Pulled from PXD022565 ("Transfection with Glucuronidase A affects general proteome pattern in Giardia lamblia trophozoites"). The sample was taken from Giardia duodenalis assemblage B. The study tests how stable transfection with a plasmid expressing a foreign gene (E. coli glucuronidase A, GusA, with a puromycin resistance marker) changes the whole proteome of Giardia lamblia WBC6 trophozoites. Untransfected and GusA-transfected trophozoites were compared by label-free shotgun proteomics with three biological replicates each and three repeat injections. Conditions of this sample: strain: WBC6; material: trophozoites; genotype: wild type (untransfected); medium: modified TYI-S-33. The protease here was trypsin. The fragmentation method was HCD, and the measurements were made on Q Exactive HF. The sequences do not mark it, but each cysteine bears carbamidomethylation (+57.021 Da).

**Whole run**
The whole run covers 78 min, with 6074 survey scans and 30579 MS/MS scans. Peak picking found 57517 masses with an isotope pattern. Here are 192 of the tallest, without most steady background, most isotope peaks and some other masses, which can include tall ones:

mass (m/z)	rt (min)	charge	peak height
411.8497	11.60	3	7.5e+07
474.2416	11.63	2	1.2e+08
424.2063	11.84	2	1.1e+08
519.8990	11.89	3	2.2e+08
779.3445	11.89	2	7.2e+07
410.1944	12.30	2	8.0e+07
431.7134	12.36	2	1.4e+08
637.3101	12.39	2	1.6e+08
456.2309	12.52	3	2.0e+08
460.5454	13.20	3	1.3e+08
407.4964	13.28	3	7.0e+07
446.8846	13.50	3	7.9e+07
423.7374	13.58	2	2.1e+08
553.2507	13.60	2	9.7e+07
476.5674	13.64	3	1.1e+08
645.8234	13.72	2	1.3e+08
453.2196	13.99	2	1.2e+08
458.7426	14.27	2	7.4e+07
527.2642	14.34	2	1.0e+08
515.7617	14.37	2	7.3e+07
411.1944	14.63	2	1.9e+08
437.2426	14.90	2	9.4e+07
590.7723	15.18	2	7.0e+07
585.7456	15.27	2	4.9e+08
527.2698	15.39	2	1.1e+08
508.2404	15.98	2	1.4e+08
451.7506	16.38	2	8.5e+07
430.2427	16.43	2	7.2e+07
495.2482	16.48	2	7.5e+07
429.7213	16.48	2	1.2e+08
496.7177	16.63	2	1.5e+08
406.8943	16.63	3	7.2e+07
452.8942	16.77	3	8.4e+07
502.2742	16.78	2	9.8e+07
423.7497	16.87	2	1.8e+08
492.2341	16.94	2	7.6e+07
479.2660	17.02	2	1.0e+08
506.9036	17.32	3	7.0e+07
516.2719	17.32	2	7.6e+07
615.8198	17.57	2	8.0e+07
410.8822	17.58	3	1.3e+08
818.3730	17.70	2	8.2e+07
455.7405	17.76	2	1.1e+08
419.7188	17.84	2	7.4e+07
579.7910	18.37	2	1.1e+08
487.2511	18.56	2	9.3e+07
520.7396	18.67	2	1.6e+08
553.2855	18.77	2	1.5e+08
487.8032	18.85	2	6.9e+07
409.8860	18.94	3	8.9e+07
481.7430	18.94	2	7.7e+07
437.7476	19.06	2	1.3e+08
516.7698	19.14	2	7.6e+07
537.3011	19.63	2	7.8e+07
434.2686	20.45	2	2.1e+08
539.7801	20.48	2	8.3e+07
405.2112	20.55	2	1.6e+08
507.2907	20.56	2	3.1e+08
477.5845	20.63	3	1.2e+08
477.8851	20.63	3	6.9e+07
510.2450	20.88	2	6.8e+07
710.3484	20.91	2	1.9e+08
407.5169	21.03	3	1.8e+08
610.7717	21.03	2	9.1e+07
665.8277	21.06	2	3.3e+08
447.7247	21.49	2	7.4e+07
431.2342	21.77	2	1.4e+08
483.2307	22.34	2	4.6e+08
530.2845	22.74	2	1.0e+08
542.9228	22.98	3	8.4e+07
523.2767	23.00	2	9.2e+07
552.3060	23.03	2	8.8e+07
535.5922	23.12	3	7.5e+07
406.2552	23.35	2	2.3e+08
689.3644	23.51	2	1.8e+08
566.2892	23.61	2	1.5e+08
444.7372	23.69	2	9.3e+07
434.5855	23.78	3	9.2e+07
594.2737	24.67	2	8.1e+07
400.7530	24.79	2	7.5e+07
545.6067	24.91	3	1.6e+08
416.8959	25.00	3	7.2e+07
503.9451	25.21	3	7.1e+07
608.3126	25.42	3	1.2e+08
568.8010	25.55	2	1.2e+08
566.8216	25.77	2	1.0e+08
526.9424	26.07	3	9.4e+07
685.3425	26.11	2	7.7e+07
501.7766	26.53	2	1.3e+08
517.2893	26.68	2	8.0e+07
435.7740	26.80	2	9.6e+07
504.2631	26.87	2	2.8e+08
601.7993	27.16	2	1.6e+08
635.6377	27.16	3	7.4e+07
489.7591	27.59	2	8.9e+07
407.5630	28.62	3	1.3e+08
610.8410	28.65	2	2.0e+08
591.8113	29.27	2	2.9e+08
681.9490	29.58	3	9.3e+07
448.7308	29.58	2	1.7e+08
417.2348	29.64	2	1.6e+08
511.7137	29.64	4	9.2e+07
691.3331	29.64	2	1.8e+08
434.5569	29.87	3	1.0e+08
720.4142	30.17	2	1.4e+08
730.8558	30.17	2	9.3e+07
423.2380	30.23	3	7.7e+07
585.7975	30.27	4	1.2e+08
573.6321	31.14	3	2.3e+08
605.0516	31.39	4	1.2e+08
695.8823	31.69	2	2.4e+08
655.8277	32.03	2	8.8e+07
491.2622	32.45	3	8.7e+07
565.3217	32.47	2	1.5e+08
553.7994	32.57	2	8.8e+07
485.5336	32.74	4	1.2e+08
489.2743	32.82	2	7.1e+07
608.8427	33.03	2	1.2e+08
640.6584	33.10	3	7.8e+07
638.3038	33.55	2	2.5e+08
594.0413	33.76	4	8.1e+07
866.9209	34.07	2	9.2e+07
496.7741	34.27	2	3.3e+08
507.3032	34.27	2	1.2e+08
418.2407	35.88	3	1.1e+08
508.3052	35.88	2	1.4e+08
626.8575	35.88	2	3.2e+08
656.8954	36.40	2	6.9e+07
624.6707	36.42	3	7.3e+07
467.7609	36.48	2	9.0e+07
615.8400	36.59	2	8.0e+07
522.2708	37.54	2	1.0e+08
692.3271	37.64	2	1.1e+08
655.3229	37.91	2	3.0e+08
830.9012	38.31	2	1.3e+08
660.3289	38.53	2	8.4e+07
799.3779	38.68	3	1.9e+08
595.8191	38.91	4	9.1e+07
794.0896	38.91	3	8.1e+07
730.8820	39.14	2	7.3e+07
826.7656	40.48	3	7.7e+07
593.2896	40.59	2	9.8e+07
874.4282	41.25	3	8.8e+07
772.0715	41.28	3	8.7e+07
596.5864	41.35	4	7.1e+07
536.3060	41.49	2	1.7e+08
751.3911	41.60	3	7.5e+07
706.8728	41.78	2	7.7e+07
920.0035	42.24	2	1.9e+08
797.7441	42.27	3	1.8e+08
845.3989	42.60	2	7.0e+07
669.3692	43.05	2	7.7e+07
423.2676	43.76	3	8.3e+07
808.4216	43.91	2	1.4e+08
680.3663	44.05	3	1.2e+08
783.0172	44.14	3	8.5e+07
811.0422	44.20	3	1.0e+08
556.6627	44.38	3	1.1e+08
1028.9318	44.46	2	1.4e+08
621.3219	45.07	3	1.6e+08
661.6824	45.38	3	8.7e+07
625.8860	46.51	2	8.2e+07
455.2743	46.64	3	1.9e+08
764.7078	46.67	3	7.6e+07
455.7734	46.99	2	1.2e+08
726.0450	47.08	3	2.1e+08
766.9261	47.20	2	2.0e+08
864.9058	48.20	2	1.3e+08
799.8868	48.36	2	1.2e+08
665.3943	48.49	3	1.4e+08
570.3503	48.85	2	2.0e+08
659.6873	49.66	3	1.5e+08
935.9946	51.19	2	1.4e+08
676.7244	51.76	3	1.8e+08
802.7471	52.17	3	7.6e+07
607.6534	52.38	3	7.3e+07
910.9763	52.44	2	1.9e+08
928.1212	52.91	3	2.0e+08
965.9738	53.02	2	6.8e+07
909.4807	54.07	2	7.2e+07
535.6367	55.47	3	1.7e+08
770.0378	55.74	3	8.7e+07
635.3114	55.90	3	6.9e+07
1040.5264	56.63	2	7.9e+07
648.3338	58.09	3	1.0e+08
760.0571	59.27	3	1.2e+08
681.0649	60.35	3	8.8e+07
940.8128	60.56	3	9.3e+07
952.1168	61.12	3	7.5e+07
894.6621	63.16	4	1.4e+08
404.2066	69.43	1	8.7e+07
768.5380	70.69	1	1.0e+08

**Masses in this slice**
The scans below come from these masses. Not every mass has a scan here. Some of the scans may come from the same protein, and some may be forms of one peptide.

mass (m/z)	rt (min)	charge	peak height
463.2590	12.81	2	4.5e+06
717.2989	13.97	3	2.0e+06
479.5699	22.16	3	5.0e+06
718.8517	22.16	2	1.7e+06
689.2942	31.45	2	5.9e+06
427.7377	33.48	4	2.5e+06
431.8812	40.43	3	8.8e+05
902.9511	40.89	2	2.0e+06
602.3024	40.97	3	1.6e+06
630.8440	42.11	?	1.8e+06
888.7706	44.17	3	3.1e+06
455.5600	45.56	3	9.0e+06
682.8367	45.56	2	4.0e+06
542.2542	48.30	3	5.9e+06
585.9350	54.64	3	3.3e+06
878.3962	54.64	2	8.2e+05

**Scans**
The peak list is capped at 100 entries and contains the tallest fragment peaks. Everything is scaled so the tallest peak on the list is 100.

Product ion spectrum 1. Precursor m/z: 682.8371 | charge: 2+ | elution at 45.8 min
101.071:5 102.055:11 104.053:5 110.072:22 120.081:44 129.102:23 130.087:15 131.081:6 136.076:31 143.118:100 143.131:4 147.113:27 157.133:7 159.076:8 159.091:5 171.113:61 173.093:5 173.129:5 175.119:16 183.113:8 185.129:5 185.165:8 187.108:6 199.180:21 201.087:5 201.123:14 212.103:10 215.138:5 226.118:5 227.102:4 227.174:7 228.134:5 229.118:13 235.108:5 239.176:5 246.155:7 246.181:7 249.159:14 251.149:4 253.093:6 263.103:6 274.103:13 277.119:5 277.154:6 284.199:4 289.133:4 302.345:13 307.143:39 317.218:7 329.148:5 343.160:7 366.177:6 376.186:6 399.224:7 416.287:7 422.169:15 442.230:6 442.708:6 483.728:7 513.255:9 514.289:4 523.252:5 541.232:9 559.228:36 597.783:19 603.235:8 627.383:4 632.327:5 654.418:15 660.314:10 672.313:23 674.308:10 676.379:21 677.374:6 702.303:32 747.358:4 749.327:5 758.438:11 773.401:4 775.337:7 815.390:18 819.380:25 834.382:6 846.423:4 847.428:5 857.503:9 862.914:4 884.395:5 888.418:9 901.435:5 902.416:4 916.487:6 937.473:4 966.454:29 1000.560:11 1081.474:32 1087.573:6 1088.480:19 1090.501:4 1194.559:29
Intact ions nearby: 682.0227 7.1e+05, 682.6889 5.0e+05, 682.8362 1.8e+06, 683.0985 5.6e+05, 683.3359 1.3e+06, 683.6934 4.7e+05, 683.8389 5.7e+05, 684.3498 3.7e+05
Annotated peaks:
110.072  immonium H
120.081  immonium F
129.102  y1-H2O+
130.087  y1-NH3+
143.118  a2+
147.113  y1+
171.113  b2+
201.123  internal LD-CO
229.118  internal LD
235.108  internal DF-CO
251.149  internal LH
253.093  internal HD
263.103  internal DF
284.199  b3+
289.133  y2-H2O+
307.143  y2+
366.177  internal LHD
376.186  internal LDF
399.224  b4+
422.169  y3+
483.728  y7++
523.252  internal LDFF
559.228  y4+
597.783  y9++
672.313  y5+
819.380  y6+
966.454  y7+
1081.474  y8+
1194.559  y9+
Proposed peptide: AVLDFFLHDCK (confident, 99%)
Source protein: ornithine carbamoyltransferase (QR46_4600, A0A132NMX2)

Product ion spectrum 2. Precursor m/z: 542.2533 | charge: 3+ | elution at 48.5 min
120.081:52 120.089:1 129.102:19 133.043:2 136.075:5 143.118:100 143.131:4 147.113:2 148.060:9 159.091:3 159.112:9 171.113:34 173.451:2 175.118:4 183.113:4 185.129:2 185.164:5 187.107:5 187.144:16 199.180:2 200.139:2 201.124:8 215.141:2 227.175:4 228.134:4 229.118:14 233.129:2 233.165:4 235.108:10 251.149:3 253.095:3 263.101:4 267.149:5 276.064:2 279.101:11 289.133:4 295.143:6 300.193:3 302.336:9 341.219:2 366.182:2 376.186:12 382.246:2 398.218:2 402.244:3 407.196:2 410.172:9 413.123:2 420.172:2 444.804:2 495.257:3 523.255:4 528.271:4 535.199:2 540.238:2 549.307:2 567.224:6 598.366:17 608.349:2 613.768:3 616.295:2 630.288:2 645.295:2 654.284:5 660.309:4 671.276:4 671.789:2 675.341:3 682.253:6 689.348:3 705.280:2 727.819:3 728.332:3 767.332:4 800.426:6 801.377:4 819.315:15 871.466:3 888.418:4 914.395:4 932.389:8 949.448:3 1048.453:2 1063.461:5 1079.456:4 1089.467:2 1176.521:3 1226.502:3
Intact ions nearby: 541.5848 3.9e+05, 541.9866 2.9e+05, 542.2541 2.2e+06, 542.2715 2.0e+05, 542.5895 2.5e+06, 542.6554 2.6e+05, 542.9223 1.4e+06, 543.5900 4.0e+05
Compared with scan 1, the neutral mass is about 260.08 Da heavier. Shared peaks include that scan's b2+. Shifted by that mass: scan 1's y1+ to 407.196 (y3+ here), y2+ to 567.224 (y4+ here), y3+ to 682.253 (y5+ here), y4+ to 819.315 (y6+ here), y5+ to 932.389 (y7+ here).
Annotated peaks:
120.081  immonium F
133.043  immonium C(cam)
143.118  a2+
148.060  y1+
171.113  b2+
201.124  internal LD-CO
229.118  internal LD
235.108  internal DF-CO
251.149  internal LH
253.095  internal HD
263.101  internal DF
267.149  internal FF-CO
276.064  internal DC
279.101  y2+
289.133  internal CK
295.143  internal FF
376.186  internal LDF
398.218  internal FLH
407.196  y3+
410.172  internal DFF
413.123  internal HDC
420.172  internal CKM
523.255  internal LDFF
535.199  internal DCKM
540.238  y8++
567.224  y4+
613.768  y9++
671.276  y10++
675.341  b6-H2O+
682.253  y5+
727.819  y11++
819.315  y6+
914.395  y7-H2O+
932.389  y7+
1079.456  y8+
Proposed peptide: AVLDFFLHDCKME (confident, 99%)
Source protein: ornithine carbamoyltransferase (QR46_4600, A0A132NMX2)

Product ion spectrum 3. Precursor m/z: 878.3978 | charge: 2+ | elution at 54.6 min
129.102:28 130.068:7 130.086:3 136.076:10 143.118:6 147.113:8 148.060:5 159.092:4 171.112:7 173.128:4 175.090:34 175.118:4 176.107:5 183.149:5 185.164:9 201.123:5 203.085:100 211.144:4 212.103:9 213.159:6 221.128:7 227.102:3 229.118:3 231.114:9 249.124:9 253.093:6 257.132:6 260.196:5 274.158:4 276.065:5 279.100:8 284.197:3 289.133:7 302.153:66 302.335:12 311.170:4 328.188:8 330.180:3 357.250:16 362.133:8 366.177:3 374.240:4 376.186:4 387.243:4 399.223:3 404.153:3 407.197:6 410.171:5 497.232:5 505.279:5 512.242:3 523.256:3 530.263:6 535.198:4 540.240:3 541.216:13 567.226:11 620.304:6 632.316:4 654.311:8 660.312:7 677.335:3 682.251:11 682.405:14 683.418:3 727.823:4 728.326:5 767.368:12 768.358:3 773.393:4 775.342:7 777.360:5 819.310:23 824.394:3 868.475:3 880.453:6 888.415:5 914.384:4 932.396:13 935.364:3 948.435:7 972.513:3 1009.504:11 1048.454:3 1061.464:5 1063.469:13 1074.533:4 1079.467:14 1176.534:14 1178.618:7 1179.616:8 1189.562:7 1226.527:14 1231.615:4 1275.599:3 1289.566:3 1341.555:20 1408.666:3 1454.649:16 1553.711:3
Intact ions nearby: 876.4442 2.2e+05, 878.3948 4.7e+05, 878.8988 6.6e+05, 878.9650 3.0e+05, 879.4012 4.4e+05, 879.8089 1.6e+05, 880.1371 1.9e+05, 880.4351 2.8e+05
Compared with scan 2, the neutral mass is about 131.04 Da heavier. Recurring here: that scan's y3+, y4+, y5+, y6+, y7+, y8+, y8++ and y11++. Moved by the same mass: scan 2's b2+ to 302.153 (b3+ here).
Annotated peaks:
143.118  internal AV-CO
148.060  y1+
171.112  internal AV
175.090  a2+
185.164  internal VL-CO
201.123  internal LD-CO
203.085  b2+
213.159  internal VL
229.118  internal LD
253.093  internal HD
274.158  a3+
276.065  internal DC
279.100  y2+
284.197  internal AVL
289.133  internal CK
302.153  b3+
328.188  internal VLD
366.177  internal LHD
376.186  internal LDF
399.223  internal AVLD
407.197  y3+
410.171  internal DFF
523.256  internal LDFF
530.263  b5+
535.198  internal DCKM
540.240  y8++
541.216  internal HDCK
567.226  y4+
677.335  b6+
682.251  y5+
727.823  y11++
728.326  y11++ isotope
768.358  y12-H2O++
777.360  y12++
819.310  y6+
824.394  b7+
914.384  y7-H2O+
932.396  y7+
1061.464  y8-H2O+
1074.533  b9+
1079.467  y8+
1189.562  b10+
1226.527  y9+
1341.555  y10+
1454.649  y11+
1553.711  y12+
Proposed peptide: MAVLDFFLHDCKME (confident, 99%)
Source protein: ornithine carbamoyltransferase (QR46_4600, A0A132NMX2)

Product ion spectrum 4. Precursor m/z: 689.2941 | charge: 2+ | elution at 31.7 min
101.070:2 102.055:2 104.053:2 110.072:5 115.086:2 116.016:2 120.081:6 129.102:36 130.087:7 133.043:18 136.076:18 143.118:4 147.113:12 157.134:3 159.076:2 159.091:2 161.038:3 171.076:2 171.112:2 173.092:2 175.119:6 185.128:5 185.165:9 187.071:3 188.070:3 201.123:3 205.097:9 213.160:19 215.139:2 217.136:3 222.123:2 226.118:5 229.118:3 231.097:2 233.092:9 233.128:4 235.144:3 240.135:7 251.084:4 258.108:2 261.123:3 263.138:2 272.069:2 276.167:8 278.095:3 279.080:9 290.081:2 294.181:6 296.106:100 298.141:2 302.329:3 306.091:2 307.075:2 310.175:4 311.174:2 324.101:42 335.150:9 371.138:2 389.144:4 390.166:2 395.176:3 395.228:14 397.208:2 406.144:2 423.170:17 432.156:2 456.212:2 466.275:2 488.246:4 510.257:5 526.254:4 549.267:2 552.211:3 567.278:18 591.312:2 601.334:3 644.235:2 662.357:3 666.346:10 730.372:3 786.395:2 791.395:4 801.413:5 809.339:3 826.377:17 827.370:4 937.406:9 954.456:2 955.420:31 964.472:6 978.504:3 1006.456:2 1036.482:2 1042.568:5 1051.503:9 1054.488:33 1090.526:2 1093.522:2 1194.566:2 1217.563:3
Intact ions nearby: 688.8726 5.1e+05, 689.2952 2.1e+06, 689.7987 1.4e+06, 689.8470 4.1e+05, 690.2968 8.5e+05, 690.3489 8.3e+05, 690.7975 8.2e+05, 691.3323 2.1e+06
Annotated peaks:
102.055  immonium E
120.081  immonium F
129.102  y1-H2O+
130.087  y1-NH3+
133.043  a1+
136.076  immonium Y
147.113  y1+
201.123  internal VE-CO
229.118  internal VE
235.144  internal YV-CO
263.138  internal YV
272.069  internal EC-H2O
290.081  internal EC
294.181  y2+
296.106  a2+
306.091  b2-H2O+
324.101  b2+
395.176  a3+
395.228  y3+
423.170  b3+
432.156  internal CVGD
510.257  y4+
549.267  y5-H2O+
552.211  b4+
567.278  y5+
666.346  y6+
826.377  y7+
937.406  y8-H2O+
955.420  y8+
1036.482  y9-H2O+
1054.488  y9+
Proposed peptide: CYVECVGDTFK (confident, 99%)
Likely interfering peptide: LATEYAELPDTR/2 at m/z 689.85, with y1+ 175.119, b2+ 185.128, y2+ 276.167, y4+ 488.246, y5+ 601.334, y6+ 730.372, y7+ 801.413, y8+ 964.472, y9+ 1093.522, y10+ 1194.566

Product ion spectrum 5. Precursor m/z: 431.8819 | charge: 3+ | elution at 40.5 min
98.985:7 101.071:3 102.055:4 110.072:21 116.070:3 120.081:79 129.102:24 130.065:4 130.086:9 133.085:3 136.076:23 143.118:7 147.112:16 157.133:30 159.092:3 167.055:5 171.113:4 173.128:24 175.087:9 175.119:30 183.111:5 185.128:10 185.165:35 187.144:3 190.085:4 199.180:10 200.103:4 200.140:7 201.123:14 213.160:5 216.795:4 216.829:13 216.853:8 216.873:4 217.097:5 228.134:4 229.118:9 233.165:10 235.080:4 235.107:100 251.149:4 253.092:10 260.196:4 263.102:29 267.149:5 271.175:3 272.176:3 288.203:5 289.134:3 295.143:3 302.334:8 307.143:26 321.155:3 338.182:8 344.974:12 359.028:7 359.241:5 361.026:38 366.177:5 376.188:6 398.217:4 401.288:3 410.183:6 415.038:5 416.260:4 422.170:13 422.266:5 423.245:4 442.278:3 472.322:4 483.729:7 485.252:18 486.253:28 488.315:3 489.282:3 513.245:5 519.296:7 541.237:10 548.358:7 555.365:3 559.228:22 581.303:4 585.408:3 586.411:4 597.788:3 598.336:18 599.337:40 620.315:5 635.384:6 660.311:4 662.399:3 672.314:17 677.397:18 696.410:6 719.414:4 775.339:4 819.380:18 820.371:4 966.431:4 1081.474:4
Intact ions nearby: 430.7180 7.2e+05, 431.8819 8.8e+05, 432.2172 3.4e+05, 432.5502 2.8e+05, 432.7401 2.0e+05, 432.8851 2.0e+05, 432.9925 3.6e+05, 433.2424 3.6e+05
Against scan 1, the neutral mass is about 71.04 Da lighter. Recurring here: that scan's y2+, y3+, y4+, y5+, y6+, y7++, y8+ and y9++. Moved by the same mass: that scan's b3+ to 213.160 (b2+ here).
Annotated peaks:
110.072  immonium H
120.081  immonium F
129.102  y1-H2O+
130.086  y1-NH3+
147.112  y1+
185.165  a2+
213.160  b2+
289.134  y2-H2O+
307.143  y2+
366.177  internal LHD
376.188  internal LDF
398.217  internal FLH
422.170  y3+
483.729  y7++
513.245  internal FLHD
541.237  y8++
559.228  y4+
597.788  y9++
672.314  y5+
819.380  y6+
1081.474  y8+
Proposed peptide: VLDFFLHDCK (confident, 99%)
Source protein: ornithine carbamoyltransferase (QR46_4600, A0A132NMX2)

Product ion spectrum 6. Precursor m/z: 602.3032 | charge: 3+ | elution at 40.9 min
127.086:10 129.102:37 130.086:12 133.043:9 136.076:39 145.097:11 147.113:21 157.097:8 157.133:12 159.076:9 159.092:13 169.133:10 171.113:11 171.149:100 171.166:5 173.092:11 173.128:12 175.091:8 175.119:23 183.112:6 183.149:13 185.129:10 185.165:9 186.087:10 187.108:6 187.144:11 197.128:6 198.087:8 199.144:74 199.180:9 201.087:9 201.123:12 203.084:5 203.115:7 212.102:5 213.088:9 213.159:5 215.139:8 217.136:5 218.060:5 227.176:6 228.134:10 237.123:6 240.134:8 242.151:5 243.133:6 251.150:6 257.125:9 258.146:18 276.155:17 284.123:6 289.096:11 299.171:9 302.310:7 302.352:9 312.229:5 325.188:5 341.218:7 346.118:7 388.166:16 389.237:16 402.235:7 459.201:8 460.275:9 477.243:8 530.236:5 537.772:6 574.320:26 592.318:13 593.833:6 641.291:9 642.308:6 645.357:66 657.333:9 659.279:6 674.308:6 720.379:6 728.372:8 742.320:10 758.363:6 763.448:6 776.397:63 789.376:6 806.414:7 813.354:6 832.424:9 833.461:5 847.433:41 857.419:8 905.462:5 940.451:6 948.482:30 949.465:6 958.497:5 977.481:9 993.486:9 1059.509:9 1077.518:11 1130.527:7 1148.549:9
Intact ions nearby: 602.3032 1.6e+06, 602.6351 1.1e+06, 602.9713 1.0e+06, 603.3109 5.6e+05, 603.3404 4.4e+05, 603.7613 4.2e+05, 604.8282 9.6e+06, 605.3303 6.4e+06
Annotated peaks:
129.102  y1-H2O+
130.086  y1-NH3+
133.043  immonium C(cam)
145.097  internal TA-CO
147.113  y1+
157.133  internal AI-CO
171.113  internal LG
171.149  a2+
173.092  internal TA
175.091  internal AM-CO
185.129  internal AI
185.165  internal VL-CO
186.087  internal AN
199.144  b2+
201.087  internal AE
203.084  internal AM
213.159  internal VL
215.139  internal IE-CO
218.060  internal GC
242.151  internal LGA
243.133  internal IE
257.125  internal ANA
258.146  y2-H2O+
276.155  y2+
289.096  internal AGC
299.171  internal NAI
312.229  b3+
341.218  internal VLGA
346.118  internal GAGC
388.166  internal AMAN
389.237  y3+
460.275  y4+
574.320  y5+
645.357  y6+
657.333  b7+
674.308  y13-H2O++
728.372  b8+
776.397  y7+
847.433  y8+
857.419  b9+
940.451  b10-H2O+
948.482  y9+
1059.509  y10-H2O+
1077.518  y10+
1148.549  y11+
Proposed peptide: VVLGAGCAETAMANAIEK (confident, 99%)

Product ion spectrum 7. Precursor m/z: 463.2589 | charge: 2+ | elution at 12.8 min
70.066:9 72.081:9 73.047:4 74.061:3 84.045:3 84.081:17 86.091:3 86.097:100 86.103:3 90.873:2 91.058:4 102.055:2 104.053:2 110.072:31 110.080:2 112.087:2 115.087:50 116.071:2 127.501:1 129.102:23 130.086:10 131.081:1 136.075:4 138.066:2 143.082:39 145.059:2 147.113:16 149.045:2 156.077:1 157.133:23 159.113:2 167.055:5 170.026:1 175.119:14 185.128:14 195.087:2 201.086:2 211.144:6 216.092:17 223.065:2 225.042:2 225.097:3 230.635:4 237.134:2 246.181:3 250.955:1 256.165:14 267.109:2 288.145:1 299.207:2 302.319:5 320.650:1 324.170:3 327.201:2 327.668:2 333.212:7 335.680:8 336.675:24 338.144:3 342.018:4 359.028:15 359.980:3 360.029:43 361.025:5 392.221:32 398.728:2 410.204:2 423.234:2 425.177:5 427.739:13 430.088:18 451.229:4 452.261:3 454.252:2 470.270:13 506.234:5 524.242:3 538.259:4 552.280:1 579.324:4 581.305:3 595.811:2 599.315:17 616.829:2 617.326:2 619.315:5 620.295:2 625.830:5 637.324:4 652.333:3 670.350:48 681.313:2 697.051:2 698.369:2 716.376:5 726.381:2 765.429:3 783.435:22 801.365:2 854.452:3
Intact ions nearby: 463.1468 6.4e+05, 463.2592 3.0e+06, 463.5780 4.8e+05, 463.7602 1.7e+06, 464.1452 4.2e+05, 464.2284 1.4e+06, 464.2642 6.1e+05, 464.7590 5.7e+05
Annotated peaks:
72.081  immonium V
84.045  immonium E-H2O
84.081  immonium K-NH3
86.097  immonium L/I
102.055  immonium E
110.072  immonium H
115.087  a2+
129.102  y1-H2O+
130.086  y1-NH3+
143.082  b2+
147.113  y1+
157.133  internal AL-CO
185.128  internal AL
201.086  internal AE
225.097  internal HS
246.181  y2+
256.165  b3+
267.109  internal EH
299.207  a4+
327.201  b4+
333.212  y3+
335.680  y6++
338.144  internal AEH
392.221  y7++
425.177  internal AEHS
427.739  y8++
451.229  internal LAEH
452.261  y4-H2O+
454.252  prec-H2O++
470.270  y4+
581.305  y5-H2O+
599.315  y5+
670.350  y6+
765.429  y7-H2O+
783.435  y7+
Proposed peptide: AALAEHSVK (confident, 99%)
Source protein: Uncharacterized protein (QR46_3404, A0A132NRI4)

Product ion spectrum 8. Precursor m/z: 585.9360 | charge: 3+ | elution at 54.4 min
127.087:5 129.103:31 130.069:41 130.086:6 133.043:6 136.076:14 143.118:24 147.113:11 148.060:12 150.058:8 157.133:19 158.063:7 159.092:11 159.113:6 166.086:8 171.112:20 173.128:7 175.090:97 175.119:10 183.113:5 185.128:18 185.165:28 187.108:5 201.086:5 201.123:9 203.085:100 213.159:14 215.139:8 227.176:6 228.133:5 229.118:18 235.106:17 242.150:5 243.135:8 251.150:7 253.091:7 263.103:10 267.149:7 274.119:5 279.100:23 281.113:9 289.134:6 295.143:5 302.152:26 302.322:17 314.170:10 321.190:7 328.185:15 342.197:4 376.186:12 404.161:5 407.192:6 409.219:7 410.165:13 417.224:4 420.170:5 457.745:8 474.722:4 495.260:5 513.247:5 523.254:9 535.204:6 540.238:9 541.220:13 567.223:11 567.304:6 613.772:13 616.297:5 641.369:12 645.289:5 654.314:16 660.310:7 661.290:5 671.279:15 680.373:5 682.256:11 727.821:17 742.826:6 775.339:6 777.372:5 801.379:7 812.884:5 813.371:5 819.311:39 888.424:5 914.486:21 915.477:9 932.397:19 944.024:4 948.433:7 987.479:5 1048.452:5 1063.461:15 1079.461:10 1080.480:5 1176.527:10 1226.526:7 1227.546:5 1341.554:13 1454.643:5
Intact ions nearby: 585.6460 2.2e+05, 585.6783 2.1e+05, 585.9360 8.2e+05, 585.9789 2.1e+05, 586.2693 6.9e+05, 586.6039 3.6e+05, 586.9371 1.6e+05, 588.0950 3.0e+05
The same neutral mass as scan 3, at another charge and at about the same time. Recurring here: that scan's y7+, y8+, y8++, y9+, y10+, y11+, y11++ and y12++.
Annotated peaks:
133.043  immonium C(cam)
148.060  y1+
175.090  a2+
203.085  b2+
279.100  y2+
302.152  b3+
328.185  internal VLD
376.186  internal LDF
404.161  internal DCK
407.192  y3+
410.165  y6++
420.170  internal CKM
513.247  internal FLHD
523.254  internal LDFF
540.238  y8++
541.220  internal HDCK
567.223  y4+
613.772  y9++
671.279  y10++
682.256  y5+
727.821  y11++
777.372  y12++
812.884  y13++
819.311  y6+
932.397  y7+
1079.461  y8+
1226.526  y9+
1341.554  y10+
1454.643  y11+
Proposed peptide: MAVLDFFLHDCKME (confident, 99%)
Source protein: ornithine carbamoyltransferase (QR46_4600, A0A132NMX2)

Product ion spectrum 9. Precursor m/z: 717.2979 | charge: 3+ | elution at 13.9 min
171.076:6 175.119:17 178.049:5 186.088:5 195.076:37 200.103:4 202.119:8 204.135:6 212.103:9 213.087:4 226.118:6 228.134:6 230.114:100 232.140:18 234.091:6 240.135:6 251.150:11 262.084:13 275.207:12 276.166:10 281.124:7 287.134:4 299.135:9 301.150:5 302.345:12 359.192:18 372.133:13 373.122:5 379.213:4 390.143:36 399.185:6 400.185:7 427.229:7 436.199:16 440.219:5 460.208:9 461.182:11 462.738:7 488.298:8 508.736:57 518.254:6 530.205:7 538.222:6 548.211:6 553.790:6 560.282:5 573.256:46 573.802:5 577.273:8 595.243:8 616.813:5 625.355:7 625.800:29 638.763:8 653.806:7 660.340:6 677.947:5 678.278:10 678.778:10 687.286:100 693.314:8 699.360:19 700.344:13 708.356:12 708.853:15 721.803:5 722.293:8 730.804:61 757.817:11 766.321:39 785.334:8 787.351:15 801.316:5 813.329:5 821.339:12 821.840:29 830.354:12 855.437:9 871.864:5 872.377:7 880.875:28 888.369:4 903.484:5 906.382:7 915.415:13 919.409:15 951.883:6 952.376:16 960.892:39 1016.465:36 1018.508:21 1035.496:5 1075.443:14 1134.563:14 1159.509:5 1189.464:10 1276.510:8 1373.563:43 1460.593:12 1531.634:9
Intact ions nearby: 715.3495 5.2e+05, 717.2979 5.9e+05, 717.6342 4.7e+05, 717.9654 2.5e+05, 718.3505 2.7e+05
Annotated peaks:
175.119  y1+
200.103  internal QA
202.119  a2+
212.103  b2-H2O+
213.087  b2-NH3+
228.134  internal QV
230.114  b2+
234.091  internal CT-CO
262.084  internal CT
276.166  y2+
281.124  internal PSN-H2O
287.134  y4++
299.135  internal PSN
301.150  internal TQA
372.133  b3-H2O+
373.122  b3-NH3+
390.143  b3+
436.199  y3+
461.182  internal CTQA
538.222  y8++
573.256  y4+
595.243  y9++
638.763  y10++
678.278  y11-H2O++
678.778  y11-NH3++
687.286  y11++
721.803  y12-H2O++
722.293  y12-NH3++
730.804  y12++
757.817  y13-NH3++
766.321  y13++
787.351  y6+
821.339  y14-H2O++
821.840  y14-NH3++
830.354  y14++
871.864  y15-H2O++
880.875  y15++
915.415  y7+
951.883  y16-H2O++
952.376  y16-NH3++
960.892  y16++
1075.443  b10+
1189.464  y9+
1276.510  y10+
1373.563  y11+
1460.593  y12+
1531.634  y13+
Proposed peptide: TQCTQASPSNCQVDHCTR (confident, 99%)

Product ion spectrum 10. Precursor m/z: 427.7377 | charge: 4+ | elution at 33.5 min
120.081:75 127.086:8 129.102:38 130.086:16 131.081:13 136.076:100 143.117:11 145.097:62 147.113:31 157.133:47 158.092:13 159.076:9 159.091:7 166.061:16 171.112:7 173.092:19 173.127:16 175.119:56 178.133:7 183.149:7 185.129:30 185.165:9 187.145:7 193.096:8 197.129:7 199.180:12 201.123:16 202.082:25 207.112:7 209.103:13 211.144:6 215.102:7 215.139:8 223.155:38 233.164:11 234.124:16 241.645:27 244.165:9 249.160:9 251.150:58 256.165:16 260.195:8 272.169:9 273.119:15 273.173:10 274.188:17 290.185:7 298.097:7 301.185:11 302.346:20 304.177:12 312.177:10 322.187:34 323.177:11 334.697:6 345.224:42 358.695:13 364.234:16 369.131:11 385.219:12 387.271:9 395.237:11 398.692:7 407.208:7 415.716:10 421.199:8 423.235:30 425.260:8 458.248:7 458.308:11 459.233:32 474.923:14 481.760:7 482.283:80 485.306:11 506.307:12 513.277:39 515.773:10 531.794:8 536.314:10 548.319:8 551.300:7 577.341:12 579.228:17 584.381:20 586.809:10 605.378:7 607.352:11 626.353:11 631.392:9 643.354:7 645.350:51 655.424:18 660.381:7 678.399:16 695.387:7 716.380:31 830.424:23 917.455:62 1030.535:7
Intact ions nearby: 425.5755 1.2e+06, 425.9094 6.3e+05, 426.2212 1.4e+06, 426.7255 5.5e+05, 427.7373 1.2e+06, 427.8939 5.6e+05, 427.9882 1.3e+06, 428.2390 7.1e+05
Annotated peaks:
136.076  immonium Y
143.117  internal AV-CO
145.097  a2+
157.133  internal AL-CO
158.092  y1-NH3+
171.112  internal AV
173.092  b2+
173.127  internal IS-CO
175.119  y1+
185.129  internal AL
201.123  internal IS
202.082  internal SN
209.103  internal HA
223.155  internal LH-CO
241.645  y4++
251.150  internal LH
256.165  internal IAA
273.119  internal SNA
274.188  y2+
304.177  b6++
322.187  internal ALH
323.177  y5++
345.224  y3+
358.695  y6++
364.234  internal LHI
395.237  a4+
407.208  y7-NH3++
415.716  y7++
423.235  b4+
459.233  y8++
474.923  y13+++
482.283  y4+
515.773  y9++
536.314  b5+
551.300  y10++
586.809  y11++
607.352  b6+
643.354  y12++
645.350  y5+
660.381  b7-H2O+
678.399  b7+
716.380  y6+
830.424  y7+
917.455  y8+
1030.535  y9+
Proposed peptide: TALHIAAISNAYHAVR (confident, 99%)
Likely interfering peptide: RIDQIAVALGPK/3 at m/z 427.59, with y1+ 147.113, y2+ 244.165, y3+ 301.185, b3+ 385.219, y5+ 485.306, b4+ 513.277

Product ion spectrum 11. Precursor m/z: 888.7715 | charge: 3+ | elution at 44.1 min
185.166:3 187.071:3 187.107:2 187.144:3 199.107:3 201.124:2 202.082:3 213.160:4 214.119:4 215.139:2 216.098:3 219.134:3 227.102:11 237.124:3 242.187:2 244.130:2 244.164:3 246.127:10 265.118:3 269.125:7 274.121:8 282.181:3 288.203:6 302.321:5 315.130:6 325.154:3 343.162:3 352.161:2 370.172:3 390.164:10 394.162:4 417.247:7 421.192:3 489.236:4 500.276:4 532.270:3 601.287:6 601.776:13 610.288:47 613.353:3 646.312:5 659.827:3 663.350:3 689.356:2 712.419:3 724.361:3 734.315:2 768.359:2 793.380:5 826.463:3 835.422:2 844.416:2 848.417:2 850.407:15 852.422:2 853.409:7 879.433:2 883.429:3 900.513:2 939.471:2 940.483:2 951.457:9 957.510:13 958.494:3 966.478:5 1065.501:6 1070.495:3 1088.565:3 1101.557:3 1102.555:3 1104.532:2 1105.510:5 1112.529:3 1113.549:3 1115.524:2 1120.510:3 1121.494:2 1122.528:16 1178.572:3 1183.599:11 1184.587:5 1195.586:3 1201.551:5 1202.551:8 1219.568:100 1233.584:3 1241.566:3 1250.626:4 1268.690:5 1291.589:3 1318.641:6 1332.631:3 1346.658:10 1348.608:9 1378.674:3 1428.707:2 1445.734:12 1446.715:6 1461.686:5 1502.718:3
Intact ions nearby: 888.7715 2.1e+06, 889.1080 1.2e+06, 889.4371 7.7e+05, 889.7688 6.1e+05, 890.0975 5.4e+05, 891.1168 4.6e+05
Annotated peaks:
199.107  internal PE-CO
214.119  internal VN
216.098  internal NT
227.102  internal PE
242.187  b2+
269.125  internal PGN
288.203  y2+
343.162  internal EVN
370.172  internal PGNT
390.164  internal PEY
417.247  y3+
489.236  internal PEYV
532.270  y4+
601.287  y11-H2O++
601.776  y11-NH3++
610.288  y11++
613.353  b5+
646.312  y5+
659.827  y12++
712.419  b6+
793.380  y6+
826.463  b7+
848.417  b15-H2O++
850.407  y7+
940.483  b8-NH3+
951.457  y8+
957.510  b8+
1065.501  y9+
1105.510  y10-NH3+
1115.524  b20-H2O++
1122.528  y10+
1183.599  b10+
1201.551  y11-H2O+
1202.551  y11-NH3+
1219.568  y11+
1318.641  y12+
1346.658  b11+
1428.707  b12-NH3+
1445.734  b12+
Proposed peptide: IKEIEVNMPEYVPGNTGFNDELR (confident, 99%)

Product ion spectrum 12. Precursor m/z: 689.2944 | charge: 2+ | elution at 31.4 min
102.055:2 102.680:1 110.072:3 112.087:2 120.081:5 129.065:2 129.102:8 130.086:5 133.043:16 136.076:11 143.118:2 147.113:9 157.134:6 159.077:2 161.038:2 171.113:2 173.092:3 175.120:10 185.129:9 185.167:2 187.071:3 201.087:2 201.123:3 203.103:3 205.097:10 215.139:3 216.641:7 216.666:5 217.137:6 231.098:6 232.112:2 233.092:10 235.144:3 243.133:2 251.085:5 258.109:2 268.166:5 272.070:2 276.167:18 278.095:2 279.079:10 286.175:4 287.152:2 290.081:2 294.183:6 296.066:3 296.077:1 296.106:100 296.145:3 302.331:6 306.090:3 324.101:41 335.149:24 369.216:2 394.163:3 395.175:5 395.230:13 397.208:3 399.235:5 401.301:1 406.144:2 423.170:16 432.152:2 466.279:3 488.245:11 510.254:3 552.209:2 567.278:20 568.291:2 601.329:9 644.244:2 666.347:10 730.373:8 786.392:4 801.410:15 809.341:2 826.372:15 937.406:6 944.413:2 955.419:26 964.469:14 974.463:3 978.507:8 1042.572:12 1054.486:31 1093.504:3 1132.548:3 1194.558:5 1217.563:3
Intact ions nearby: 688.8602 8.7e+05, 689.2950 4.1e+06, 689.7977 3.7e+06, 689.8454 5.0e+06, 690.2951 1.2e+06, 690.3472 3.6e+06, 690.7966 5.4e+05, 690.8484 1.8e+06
Same precursor as scan 4 and at about the same time. Shared peaks include that scan's y2+, y3+, y4+, y5+, y6+, y7+, y8+ and y9+.
Annotated peaks:
102.055  immonium E
120.081  immonium F
129.102  y1-H2O+
130.086  y1-NH3+
133.043  a1+
136.076  immonium Y
147.113  y1+
272.070  internal EC-H2O
290.081  internal EC
294.183  y2+
296.106  a2+
306.090  b2-H2O+
324.101  b2+
395.175  a3+
395.230  y3+
423.170  b3+
432.152  internal CVGD
510.254  y4+
552.209  b4+
567.278  y5+
666.347  y6+
809.341  y7-NH3+
826.372  y7+
937.406  y8-H2O+
955.419  y8+
1054.486  y9+
1217.563  y10+
Proposed peptide: CYVECVGDTFK (confident, 99%)
Likely interfering peptide: LATEYAELPDTR/2 at m/z 689.85, with y1+ 175.120, b2+ 185.129, y2+ 276.167, b3+ 286.175, y4+ 488.245, y5+ 601.329, y6+ 730.373, y7+ 801.410, y8+ 964.469, y10+ 1194.558

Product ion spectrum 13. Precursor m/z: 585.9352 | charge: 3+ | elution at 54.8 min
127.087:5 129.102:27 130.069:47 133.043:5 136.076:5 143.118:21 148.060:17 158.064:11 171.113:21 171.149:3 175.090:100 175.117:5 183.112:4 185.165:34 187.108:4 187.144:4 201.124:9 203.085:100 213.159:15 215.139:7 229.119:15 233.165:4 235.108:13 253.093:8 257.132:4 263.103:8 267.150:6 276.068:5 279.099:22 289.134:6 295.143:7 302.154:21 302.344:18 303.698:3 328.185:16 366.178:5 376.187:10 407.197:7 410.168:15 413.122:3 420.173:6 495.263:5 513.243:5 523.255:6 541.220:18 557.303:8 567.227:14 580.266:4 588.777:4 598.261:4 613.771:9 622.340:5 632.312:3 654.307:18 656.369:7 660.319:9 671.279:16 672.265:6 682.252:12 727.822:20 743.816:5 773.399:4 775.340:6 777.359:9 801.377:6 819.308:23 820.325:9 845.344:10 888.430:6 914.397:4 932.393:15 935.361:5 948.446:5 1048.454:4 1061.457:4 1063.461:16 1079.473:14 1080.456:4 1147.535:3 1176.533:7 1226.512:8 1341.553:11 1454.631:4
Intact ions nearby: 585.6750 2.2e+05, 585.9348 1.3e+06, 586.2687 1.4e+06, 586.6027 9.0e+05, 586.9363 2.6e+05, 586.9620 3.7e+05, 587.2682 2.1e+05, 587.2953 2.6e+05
Same precursor as scan 8 and at about the same time. The peaks in common include scan 8's y8+, y9+, y9++, y10+, y10++, y11+, y11++ and y12++.
Annotated peaks:
133.043  immonium C(cam)
143.118  internal AV-CO
148.060  y1+
171.113  internal AV
175.090  a2+
185.165  internal VL-CO
201.124  internal LD-CO
203.085  b2+
213.159  internal VL
229.119  internal LD
235.108  internal DF-CO
253.093  internal HD
263.103  internal DF
267.150  internal FF-CO
279.099  y2+
289.134  internal CK
295.143  internal FF
302.154  b3+
328.185  internal VLD
366.178  internal LHD
376.187  internal LDF
407.197  y3+
410.168  internal DFF
413.122  internal HDC
420.173  internal CKM
513.243  internal FLHD
523.255  internal LDFF
541.220  internal HDCK
567.227  y4+
580.266  prec-NH3+++
613.771  y9++
671.279  y10++
682.252  y5+
727.822  y11++
777.359  y12++
819.308  y6+
914.397  y7-H2O+
932.393  y7+
1061.457  y8-H2O+
1079.473  y8+
1226.512  y9+
1341.553  y10+
1454.631  y11+
Proposed peptide: MAVLDFFLHDCKME (confident, 99%)
Source protein: ornithine carbamoyltransferase (QR46_4600, A0A132NMX2)

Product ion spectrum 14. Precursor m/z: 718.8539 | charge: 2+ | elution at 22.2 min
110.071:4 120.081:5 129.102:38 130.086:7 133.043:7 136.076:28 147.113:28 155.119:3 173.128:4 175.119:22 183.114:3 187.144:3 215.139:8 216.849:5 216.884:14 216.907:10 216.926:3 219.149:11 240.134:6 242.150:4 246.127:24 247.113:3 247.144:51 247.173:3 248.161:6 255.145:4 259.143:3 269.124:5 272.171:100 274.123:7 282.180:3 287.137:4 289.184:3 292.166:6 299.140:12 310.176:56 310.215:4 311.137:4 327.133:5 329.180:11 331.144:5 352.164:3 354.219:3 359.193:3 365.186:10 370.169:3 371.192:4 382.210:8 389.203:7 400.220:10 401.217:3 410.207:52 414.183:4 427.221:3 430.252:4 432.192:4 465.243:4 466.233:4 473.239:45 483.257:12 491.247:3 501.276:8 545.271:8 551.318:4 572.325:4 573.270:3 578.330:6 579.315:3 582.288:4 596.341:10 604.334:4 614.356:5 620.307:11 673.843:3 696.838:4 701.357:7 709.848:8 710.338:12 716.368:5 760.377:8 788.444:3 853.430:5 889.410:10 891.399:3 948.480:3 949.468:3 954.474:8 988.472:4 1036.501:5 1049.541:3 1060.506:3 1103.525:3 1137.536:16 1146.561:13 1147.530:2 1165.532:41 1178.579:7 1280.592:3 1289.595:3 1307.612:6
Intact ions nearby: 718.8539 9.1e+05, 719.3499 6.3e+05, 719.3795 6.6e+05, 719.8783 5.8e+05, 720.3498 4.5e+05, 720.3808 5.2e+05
Annotated peaks:
133.043  a1+
136.076  immonium Y
175.119  y1+
246.127  a2+
255.145  y2-NH3+
272.171  y2+
274.123  b2+
331.144  b3+
389.203  y6++
401.217  y3+
414.183  b4-H2O+
432.192  b4+
545.271  y9-NH3++
582.288  y10++
709.848  prec-H2O++
710.338  prec-NH3++
760.377  y6-NH3+
889.410  y7-NH3+
1036.501  b9+
1137.536  a10+
1146.561  y10-NH3+
1147.530  b10-H2O+
1165.532  b10+
Proposed peptide: CLGTVEGYREPR (confident, 99%)
Source protein: Uncharacterized protein (QR46_3404, A0A132NRI4)

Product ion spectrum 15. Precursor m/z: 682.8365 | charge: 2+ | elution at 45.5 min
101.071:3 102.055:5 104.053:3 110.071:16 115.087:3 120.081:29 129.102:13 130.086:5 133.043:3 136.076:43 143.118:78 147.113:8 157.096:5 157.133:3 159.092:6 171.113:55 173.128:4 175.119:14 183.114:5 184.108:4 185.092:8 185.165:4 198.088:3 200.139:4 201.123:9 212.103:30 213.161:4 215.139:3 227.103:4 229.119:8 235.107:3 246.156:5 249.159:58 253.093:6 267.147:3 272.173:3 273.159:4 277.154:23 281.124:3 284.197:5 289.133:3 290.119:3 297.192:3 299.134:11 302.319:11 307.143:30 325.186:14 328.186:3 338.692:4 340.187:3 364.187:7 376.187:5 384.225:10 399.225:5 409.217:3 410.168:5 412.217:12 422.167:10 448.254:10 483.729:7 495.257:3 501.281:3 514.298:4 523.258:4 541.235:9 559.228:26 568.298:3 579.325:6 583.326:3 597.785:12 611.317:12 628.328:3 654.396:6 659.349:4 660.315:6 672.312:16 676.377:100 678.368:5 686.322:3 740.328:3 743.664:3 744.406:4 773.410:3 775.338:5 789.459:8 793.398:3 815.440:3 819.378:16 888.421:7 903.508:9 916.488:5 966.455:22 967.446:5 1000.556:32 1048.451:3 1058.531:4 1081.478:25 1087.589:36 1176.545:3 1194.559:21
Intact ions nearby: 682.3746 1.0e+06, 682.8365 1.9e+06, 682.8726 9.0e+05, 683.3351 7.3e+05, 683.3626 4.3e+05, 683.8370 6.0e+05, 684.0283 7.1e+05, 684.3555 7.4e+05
The same precursor as scan 1 and at about the same time. The peaks in common include scan 1's y4+, y5+, y6+, y7+, y7++, y8+, y9+ and y9++.
Annotated peaks:
110.071  immonium H
120.081  immonium F
129.102  y1-H2O+
130.086  y1-NH3+
133.043  immonium C(cam)
143.118  a2+
147.113  y1+
171.113  b2+
284.197  b3+
289.133  y2-H2O+
290.119  y2-NH3+
307.143  y2+
328.186  internal VLD
376.187  internal LDF
399.225  b4+
410.168  internal DFF
422.167  y3+
483.729  y7++
523.258  internal LDFF
541.235  y8++
559.228  y4+
597.785  y9++
672.312  y5+
819.378  y6+
966.455  y7+
1058.531  b9+
1081.478  y8+
1176.545  y9-H2O+
1194.559  y9+
Proposed peptide: AVLDFFLHDCK (confident, 99%)
Source protein: ornithine carbamoyltransferase (QR46_4600, A0A132NMX2)

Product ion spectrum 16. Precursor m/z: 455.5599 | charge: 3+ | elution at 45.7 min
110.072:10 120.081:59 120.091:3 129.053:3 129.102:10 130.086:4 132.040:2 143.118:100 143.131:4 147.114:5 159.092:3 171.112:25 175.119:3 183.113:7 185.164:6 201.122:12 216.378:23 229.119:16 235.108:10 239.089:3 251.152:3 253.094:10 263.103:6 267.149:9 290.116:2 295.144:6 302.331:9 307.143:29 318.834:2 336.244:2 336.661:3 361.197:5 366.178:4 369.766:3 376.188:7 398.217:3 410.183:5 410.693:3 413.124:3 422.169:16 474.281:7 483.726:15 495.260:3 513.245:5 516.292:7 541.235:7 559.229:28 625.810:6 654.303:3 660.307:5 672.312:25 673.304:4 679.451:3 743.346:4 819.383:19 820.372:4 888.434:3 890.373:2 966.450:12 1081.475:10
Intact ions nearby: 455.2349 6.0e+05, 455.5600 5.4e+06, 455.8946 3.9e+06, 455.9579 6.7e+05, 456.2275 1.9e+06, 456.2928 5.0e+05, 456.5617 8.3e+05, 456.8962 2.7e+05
Same neutral mass as scan 15, at another charge and at about the same time. The peaks in common include scan 15's y3+, y4+, y5+, y6+, y7+, y7++, y8+ and y8++.
Annotated peaks:
110.072  immonium H
120.081  immonium F
129.102  y1-H2O+
130.086  y1-NH3+
143.118  a2+
147.114  y1+
171.112  b2+
201.122  internal LD-CO
229.119  internal LD
235.108  internal DF-CO
251.152  internal LH
253.094  internal HD
263.103  internal DF
267.149  internal FF-CO
290.116  y2-NH3+
295.144  internal FF
307.143  y2+
336.661  y5++
366.178  internal LHD
376.188  internal LDF
398.217  internal FLH
413.124  internal HDC
422.169  y3+
483.726  y7++
513.245  internal FLHD
541.235  y8++
559.229  y4+
654.303  y5-H2O+
672.312  y5+
819.383  y6+
966.450  y7+
1081.475  y8+
Proposed peptide: AVLDFFLHDCK (confident, 99%)
Source protein: ornithine carbamoyltransferase (QR46_4600, A0A132NMX2)

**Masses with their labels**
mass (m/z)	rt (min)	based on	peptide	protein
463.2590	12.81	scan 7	AALAEHSVK	Uncharacterized protein (A0A132NRI4)
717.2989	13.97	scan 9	TQCTQASPSNCQVDHCTR	-
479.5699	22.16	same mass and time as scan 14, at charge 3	CLGTVEGYREPR	Uncharacterized protein (A0A132NRI4)
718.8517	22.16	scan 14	CLGTVEGYREPR	Uncharacterized protein (A0A132NRI4)
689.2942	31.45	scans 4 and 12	CYVECVGDTFK	-
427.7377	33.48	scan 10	TALHIAAISNAYHAVR	-
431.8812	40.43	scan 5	VLDFFLHDCK	ornithine carbamoyltransferase (A0A132NMX2)
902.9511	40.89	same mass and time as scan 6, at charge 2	VVLGAGCAETAMANAIEK	-
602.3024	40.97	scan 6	VVLGAGCAETAMANAIEK	-
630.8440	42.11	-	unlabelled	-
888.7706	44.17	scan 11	IKEIEVNMPEYVPGNTGFNDELR	-
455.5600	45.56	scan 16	AVLDFFLHDCK	ornithine carbamoyltransferase (A0A132NMX2)
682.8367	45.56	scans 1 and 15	AVLDFFLHDCK	ornithine carbamoyltransferase (A0A132NMX2)
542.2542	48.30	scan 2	AVLDFFLHDCKME	ornithine carbamoyltransferase (A0A132NMX2)
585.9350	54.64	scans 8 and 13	MAVLDFFLHDCKME	ornithine carbamoyltransferase (A0A132NMX2)
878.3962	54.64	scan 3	MAVLDFFLHDCKME	ornithine carbamoyltransferase (A0A132NMX2)

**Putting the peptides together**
- Scans 1, 2, 3, 5, 8, 13, 15 and 16: 4 peptides of ornithine carbamoyltransferase (QR46_4600, A0A132NMX2). These scans cover residues 332-345 of its 345 residues.
- Scans 7 and 14: 2 peptides of Uncharacterized protein (QR46_3404, A0A132NRI4). These scans cover residues 86-94 and 130-141 of its 160 residues.